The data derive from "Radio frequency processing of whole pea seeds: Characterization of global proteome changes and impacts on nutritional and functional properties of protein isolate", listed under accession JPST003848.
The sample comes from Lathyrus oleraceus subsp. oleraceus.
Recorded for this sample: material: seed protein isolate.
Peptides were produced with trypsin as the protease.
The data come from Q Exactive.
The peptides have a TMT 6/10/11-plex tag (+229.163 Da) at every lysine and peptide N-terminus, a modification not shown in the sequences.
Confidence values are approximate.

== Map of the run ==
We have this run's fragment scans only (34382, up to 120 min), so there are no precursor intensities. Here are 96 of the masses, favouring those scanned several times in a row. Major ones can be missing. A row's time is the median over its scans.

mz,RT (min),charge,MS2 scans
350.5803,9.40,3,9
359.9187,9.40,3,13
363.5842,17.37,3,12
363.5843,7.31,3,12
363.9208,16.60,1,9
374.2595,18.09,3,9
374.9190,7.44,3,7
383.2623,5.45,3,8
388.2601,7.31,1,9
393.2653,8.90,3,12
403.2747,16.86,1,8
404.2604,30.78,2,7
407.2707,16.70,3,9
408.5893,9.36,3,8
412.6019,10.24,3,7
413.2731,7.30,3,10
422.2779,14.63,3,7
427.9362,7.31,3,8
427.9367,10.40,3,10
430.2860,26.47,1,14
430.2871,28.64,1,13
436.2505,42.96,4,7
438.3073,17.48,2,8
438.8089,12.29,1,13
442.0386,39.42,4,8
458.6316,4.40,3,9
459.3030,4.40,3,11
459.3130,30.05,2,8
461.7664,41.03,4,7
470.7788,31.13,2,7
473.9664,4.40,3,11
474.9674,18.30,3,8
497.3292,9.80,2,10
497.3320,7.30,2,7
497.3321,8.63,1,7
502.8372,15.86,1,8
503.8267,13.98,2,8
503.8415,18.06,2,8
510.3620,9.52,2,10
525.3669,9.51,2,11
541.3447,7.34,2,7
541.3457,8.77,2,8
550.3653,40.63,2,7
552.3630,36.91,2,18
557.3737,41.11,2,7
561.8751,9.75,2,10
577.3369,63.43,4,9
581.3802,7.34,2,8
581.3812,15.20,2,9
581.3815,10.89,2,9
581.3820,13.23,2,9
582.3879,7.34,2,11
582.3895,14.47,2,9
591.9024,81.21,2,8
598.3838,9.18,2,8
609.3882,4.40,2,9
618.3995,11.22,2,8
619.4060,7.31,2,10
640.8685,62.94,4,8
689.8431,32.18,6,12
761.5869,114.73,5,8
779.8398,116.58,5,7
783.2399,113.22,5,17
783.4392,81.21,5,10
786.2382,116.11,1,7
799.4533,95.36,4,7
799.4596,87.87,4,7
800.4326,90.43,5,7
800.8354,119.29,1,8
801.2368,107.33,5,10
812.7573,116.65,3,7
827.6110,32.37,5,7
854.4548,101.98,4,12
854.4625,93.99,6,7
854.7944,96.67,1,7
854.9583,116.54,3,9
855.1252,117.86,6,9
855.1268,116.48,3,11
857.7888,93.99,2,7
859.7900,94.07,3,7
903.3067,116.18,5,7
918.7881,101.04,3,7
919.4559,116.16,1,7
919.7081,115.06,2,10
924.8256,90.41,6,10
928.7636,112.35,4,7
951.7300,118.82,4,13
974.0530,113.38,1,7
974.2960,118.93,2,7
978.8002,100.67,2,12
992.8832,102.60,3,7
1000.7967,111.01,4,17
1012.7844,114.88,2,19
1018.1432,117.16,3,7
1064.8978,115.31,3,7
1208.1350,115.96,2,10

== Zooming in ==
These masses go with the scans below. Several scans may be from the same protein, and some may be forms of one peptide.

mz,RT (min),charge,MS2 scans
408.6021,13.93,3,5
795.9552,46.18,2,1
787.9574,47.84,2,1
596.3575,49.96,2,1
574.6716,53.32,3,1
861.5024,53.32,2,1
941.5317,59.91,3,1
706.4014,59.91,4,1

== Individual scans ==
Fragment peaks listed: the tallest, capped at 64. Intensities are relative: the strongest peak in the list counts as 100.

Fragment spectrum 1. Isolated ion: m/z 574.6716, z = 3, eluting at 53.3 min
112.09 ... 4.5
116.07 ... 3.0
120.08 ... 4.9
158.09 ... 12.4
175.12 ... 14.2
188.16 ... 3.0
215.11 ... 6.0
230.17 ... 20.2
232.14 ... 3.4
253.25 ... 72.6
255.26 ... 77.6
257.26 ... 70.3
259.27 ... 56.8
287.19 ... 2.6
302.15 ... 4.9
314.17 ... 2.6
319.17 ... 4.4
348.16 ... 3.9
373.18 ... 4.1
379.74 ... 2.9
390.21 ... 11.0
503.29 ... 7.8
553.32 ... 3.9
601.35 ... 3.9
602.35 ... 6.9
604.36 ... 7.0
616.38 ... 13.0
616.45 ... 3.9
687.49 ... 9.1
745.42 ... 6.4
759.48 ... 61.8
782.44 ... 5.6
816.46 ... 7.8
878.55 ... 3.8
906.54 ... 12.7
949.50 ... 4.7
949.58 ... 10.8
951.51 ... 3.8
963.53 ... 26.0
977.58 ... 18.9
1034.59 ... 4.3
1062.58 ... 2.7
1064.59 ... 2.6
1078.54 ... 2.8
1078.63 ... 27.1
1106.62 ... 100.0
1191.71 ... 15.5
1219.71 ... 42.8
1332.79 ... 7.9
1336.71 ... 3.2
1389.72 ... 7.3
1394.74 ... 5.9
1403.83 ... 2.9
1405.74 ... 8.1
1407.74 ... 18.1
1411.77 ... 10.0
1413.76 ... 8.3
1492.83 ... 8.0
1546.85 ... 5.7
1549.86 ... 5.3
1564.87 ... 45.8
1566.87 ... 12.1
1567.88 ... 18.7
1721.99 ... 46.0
Top hit: GKDFAELIASGR 0.99
Protein: Uncharacterized protein (KIW84_057178, A0A9D5AMG1)
Fragment assignments: 175.12 y1, 232.14 y2, 319.17 y3, 390.21 y4, 503.29 y5, 616.38 y6, 745.42 y7, 816.46 y8, 963.53 y9, 1078.54 y10, 287.19 b1, 759.48 b3, 906.54 b4, 977.58 b5, 1106.62 b6, 1219.71 b7, 1332.79 b8, 1403.83 b9, 158.09 y1-NH3, 215.11 y2-NH3, 302.15 y3-NH3, 373.18 y4-NH3, 601.35 b7-H2O++, 616.45 a2, 878.55 a4, 949.58 a5, 1078.63 a6, 1191.71 a7, 1721.99 p, 314.17 internal-AEL, 348.16 internal-FAE, 112.09 imm. R-NH3, 120.08 imm. F, 230.17 intact tag

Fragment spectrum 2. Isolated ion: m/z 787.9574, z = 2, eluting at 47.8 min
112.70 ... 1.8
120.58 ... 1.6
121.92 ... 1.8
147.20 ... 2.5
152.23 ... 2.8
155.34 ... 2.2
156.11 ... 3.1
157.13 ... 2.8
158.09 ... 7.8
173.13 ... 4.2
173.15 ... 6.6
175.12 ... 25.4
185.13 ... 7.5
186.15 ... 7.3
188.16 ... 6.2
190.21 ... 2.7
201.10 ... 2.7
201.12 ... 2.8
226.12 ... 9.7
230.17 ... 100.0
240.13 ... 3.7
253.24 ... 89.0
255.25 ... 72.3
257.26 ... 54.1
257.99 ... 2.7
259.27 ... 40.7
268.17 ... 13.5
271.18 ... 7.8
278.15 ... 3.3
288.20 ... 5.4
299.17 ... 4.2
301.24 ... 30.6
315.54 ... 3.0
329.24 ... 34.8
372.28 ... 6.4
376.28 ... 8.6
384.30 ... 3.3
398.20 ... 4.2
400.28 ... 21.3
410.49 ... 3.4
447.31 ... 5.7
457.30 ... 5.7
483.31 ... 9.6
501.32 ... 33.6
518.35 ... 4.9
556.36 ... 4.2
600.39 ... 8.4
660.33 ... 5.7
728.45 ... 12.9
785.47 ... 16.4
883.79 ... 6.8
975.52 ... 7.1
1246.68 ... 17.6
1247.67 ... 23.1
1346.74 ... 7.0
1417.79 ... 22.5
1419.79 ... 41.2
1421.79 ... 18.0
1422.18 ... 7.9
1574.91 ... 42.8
Top hit: VATVQGLSGTGSLR 0.99
Protein: a variant or close relative of Aspartate aminotransferase (KIW84_050769, A0A9D5ACJ8)
Fragment assignments: 175.12 y1, 288.20 y2, 975.52 y10, 1246.68 y13, 329.24 b1, 400.28 b2, 501.32 b3, 600.39 b4, 728.45 b5, 785.47 b6, 158.09 y1-NH3, 271.18 y2-NH3, 660.33 y7-NH3, 483.31 b3-H2O, 301.24 a1, 372.28 a2, 1574.91 p, 299.17 internal-QGL, 230.17 intact tag, 1247.67 y13 iso1

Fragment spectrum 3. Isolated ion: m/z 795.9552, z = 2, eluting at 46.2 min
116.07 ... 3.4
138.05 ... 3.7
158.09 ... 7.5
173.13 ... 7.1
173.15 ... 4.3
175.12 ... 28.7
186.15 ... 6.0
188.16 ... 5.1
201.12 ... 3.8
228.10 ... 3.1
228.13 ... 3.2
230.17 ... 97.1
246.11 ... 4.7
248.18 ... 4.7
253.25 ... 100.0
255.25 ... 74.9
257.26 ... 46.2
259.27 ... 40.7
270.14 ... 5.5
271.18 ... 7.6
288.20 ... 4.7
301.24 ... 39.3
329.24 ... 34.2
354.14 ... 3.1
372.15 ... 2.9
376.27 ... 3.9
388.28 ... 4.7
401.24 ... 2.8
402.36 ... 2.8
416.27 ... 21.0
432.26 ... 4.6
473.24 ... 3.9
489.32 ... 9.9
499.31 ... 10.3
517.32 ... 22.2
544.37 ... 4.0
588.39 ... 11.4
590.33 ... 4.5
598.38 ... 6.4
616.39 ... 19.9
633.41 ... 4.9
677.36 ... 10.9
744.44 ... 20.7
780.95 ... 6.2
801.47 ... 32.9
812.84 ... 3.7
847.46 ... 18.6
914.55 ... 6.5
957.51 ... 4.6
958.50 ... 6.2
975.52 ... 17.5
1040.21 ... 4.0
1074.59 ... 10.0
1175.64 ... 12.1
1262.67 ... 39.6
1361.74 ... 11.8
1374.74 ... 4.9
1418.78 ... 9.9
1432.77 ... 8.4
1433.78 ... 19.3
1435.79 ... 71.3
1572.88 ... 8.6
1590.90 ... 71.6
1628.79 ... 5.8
Top hit: VSTVQGLSGTGSLR 0.99
Protein: Aspartate aminotransferase (KIW84_050769, A0A9D5ACJ8)
Fragment assignments: 175.12 y1, 288.20 y2, 432.26 y4, 590.33 y6, 677.36 y7, 847.46 y9, 975.52 y10, 1074.59 y11, 1175.64 y12, 1262.67 y13, 329.24 b1, 416.27 b2, 517.32 b3, 616.39 b4, 744.44 b5, 801.47 b6, 914.55 b7, 158.09 y1-NH3, 271.18 y2-NH3, 957.51 y10-H2O, 958.50 y10-NH3, 499.31 b3-H2O, 598.38 b4-H2O, 301.24 a1, 388.28 a2, 489.32 a3, 588.39 a4, 1590.90 p, 228.10 internal-SGT-H2O, 246.11 internal-SGT, 230.17 intact tag

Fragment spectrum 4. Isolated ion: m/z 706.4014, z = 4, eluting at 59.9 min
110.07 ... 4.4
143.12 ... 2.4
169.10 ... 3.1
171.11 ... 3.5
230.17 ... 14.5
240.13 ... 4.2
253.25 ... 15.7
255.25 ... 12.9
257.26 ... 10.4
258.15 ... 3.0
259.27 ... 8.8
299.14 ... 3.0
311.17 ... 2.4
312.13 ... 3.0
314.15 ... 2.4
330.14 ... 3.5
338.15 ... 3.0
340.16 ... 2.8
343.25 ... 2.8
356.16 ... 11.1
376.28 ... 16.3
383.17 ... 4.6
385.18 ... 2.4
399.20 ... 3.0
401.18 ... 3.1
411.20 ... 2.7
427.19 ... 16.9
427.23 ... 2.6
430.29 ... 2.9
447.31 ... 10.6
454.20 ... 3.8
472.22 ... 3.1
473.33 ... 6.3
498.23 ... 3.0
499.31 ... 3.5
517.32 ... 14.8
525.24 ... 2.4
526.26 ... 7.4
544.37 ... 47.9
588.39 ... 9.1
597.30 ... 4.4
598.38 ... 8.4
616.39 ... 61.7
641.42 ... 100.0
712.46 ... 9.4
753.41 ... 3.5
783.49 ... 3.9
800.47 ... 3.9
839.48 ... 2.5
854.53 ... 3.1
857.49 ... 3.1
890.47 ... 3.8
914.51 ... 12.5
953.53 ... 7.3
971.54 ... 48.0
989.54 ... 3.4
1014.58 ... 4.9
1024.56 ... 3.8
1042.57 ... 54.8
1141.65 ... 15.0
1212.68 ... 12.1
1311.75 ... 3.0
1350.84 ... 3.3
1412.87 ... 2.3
Top hit: LSSVPSGGGAVAVSAVSGGGAAAAAPPAK 0.99
Protein: a variant or close relative of Uncharacterized protein (KIW84_057178, A0A9D5AMG1)
Fragment assignments: 376.28 y1, 447.31 y2, 544.37 y3, 641.42 y4, 712.46 y5, 783.49 y6, 854.53 y7, 343.25 b1, 430.29 b2, 517.32 b3, 616.39 b4, 800.47 b6, 857.49 b7, 914.51 b8, 971.54 b9, 1042.57 b10, 1141.65 b11, 1212.68 b12, 1311.75 b13, 499.31 b3-H2O, 598.38 b4-H2O, 839.48 b7-H2O, 953.53 b9-H2O, 1024.56 b10-H2O, 588.39 a4, 1014.58 a10, 143.12 internal-AV-CO, 169.10 internal-AP, 171.11 internal-AV, 240.13 internal-AAP, 258.15 internal-AVS, 299.14 internal-PSGG, 311.17 internal-AAAP, 356.16 internal-PSGGG, 427.19 internal-PSGGGA, 230.17 intact tag

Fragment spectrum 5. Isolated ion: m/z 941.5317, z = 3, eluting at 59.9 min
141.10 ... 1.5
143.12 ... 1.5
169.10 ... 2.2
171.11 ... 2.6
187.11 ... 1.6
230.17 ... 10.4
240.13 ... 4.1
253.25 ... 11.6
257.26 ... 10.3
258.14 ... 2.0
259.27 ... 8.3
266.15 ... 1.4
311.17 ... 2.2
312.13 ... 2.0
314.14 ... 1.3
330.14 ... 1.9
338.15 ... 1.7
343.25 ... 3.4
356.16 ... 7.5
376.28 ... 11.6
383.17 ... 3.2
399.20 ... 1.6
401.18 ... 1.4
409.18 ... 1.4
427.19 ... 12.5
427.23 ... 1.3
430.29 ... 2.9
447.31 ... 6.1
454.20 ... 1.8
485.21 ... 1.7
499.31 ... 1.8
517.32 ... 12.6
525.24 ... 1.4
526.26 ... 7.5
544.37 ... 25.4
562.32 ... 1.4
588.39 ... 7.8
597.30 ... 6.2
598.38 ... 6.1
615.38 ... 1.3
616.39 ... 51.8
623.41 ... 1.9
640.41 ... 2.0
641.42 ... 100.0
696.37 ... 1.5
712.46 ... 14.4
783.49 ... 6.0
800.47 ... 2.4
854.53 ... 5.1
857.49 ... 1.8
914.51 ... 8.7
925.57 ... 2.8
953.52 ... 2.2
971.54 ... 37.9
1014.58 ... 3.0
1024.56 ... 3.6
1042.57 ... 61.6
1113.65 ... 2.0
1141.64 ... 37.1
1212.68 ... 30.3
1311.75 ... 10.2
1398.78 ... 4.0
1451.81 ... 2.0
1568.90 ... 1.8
Same neutral mass as scan 4, in a different charge state and at about the same time. Recurring here: that scan's b13, y1, y2, y3, y4, y5, y6 and y7.
Top hit: LSSVPSGGGAVAVSAVSGGGAAAAAPPAK 0.99
Protein: a variant or close relative of Uncharacterized protein (KIW84_057178, A0A9D5AMG1)
Fragment assignments: 376.28 y1, 447.31 y2, 544.37 y3, 641.42 y4, 712.46 y5, 783.49 y6, 854.53 y7, 925.57 y8, 343.25 b1, 430.29 b2, 517.32 b3, 616.39 b4, 800.47 b6, 857.49 b7, 914.51 b8, 971.54 b9, 1042.57 b10, 1141.64 b11, 1212.68 b12, 1311.75 b13, 1398.78 b14, 1568.90 b16, 623.41 y4-H2O, 499.31 b3-H2O, 598.38 b4-H2O, 953.52 b9-H2O, 1024.56 b10-H2O, 1451.81 b15-H2O, 588.39 a4, 1014.58 a10, 1113.65 a11, 141.10 internal-AP-CO, 143.12 internal-AV-CO, 169.10 internal-AP, 171.11 internal-AV, 187.11 internal-SV, 240.13 internal-AAP, 258.14 internal-AVS, 266.15 internal-APP, 311.17 internal-AAAP, 356.16 internal-PSGGG, 427.19 internal-PSGGGA, 230.17 intact tag

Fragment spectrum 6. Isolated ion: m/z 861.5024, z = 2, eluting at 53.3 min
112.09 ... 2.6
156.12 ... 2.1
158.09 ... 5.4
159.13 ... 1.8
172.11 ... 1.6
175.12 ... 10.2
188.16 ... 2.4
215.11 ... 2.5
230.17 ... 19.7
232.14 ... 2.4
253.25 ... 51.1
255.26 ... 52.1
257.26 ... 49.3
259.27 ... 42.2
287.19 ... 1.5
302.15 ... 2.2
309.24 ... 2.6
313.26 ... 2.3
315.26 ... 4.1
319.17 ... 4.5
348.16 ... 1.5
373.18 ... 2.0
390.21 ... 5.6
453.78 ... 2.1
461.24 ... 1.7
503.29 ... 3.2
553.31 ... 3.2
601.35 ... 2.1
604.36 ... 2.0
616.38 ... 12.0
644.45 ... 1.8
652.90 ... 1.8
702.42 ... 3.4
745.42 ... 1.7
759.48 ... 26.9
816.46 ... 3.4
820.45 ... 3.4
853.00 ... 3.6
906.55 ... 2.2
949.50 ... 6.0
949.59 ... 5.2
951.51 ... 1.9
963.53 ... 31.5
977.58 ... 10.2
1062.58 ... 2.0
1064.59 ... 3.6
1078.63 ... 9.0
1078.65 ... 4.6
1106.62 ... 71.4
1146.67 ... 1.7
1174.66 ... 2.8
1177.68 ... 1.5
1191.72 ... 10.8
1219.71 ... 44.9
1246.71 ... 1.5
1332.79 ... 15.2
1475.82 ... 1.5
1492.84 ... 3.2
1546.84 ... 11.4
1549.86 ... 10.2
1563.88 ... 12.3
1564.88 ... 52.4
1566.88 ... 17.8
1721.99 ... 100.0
The same neutral mass as scan 1, at another charge and at about the same time. Recurring here: that scan's y2, y3, y4, y5, y6, y7, y8 and y9.
Top hit: GKDFAELIASGR 0.99
Protein: Uncharacterized protein (KIW84_057178, A0A9D5AMG1)
Fragment assignments: 175.12 y1, 232.14 y2, 319.17 y3, 390.21 y4, 503.29 y5, 616.38 y6, 745.42 y7, 816.46 y8, 963.53 y9, 287.19 b1, 644.45 b2, 759.48 b3, 906.55 b4, 977.58 b5, 1106.62 b6, 1219.71 b7, 1332.79 b8, 702.42 b9++, 158.09 y1-NH3, 215.11 y2-NH3, 302.15 y3-NH3, 373.18 y4-NH3, 949.59 a5, 1078.63 a6, 1191.72 a7, 1721.99 p, 348.16 internal-FAE, 461.24 internal-FAEL, 112.09 imm. R-NH3, 230.17 intact tag

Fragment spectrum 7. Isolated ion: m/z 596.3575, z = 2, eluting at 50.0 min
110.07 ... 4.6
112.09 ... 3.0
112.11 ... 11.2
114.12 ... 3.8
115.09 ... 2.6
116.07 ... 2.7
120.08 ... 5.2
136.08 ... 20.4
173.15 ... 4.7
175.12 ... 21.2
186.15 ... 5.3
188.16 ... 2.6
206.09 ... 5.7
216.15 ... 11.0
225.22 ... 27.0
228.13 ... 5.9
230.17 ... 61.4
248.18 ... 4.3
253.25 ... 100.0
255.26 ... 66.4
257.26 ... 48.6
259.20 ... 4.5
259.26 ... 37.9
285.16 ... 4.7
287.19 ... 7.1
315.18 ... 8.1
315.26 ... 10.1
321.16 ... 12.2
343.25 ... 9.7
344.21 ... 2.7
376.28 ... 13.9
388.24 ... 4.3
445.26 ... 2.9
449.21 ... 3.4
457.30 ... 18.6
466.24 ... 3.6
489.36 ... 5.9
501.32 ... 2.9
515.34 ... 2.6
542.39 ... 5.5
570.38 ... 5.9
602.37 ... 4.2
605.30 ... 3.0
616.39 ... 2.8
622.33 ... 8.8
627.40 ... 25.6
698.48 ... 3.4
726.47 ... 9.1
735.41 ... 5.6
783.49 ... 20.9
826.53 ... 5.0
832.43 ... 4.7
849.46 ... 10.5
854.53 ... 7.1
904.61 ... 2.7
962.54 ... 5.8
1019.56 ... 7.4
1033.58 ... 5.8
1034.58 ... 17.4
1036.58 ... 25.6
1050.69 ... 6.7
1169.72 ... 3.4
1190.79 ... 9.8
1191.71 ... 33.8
Top hit: LNLGVGAYR 0.99
Protein: Aspartate aminotransferase (KIW84_050769, A0A9D5ACJ8)
Fragment assignments: 175.12 y1, 466.24 y4, 622.33 y6, 735.41 y7, 849.46 y8, 343.25 b1, 457.30 b2, 570.38 b3, 627.40 b4, 726.47 b5, 783.49 b6, 854.53 b7, 321.16 y2-NH3, 449.21 y4-NH3, 605.30 y6-NH3, 832.43 y8-NH3, 315.26 a1, 542.39 a3, 698.48 a5, 826.53 a7, 1191.71 p, 228.13 internal-VGA, 285.16 internal-NLG, 112.09 imm. R-NH3, 136.08 imm. Y, 230.17 intact tag

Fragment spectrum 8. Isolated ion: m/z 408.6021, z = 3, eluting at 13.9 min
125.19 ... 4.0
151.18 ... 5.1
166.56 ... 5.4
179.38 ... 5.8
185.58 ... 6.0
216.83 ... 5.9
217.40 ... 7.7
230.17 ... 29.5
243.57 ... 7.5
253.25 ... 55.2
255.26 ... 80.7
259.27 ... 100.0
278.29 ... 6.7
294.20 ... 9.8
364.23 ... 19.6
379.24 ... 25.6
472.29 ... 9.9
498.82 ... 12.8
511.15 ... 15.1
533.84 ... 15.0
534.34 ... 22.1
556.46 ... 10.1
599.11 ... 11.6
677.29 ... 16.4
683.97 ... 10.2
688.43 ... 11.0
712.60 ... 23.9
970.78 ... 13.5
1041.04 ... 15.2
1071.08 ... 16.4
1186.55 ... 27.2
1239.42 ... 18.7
Top hit: no confident match

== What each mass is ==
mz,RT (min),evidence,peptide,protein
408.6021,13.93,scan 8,unlabelled,-
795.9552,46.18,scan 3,VSTVQGLSGTGSLR,Aspartate aminotransferase (A0A9D5ACJ8)
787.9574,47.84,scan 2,VATVQGLSGTGSLR,a variant or close relative of Aspartate aminotransferase (A0A9D5ACJ8)
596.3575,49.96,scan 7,LNLGVGAYR,Aspartate aminotransferase (A0A9D5ACJ8)
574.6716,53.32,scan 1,GKDFAELIASGR,Uncharacterized protein (A0A9D5AMG1)
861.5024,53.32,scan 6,GKDFAELIASGR,Uncharacterized protein (A0A9D5AMG1)
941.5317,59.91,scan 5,LSSVPSGGGAVAVSAVSGGGAAAAAPPAK,a variant or close relative of Uncharacterized protein (A0A9D5AMG1)
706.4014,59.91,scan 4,LSSVPSGGGAVAVSAVSGGGAAAAAPPAK,a variant or close relative of Uncharacterized protein (A0A9D5AMG1)

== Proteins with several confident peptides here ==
- Scans 1, 4, 5 and 6: 2 peptides of Uncharacterized protein (KIW84_057178, A0A9D5AMG1) or of its close relatives.
- Scans 2, 3 and 7: 3 peptides of Aspartate aminotransferase (KIW84_050769, A0A9D5ACJ8) or of its close relatives.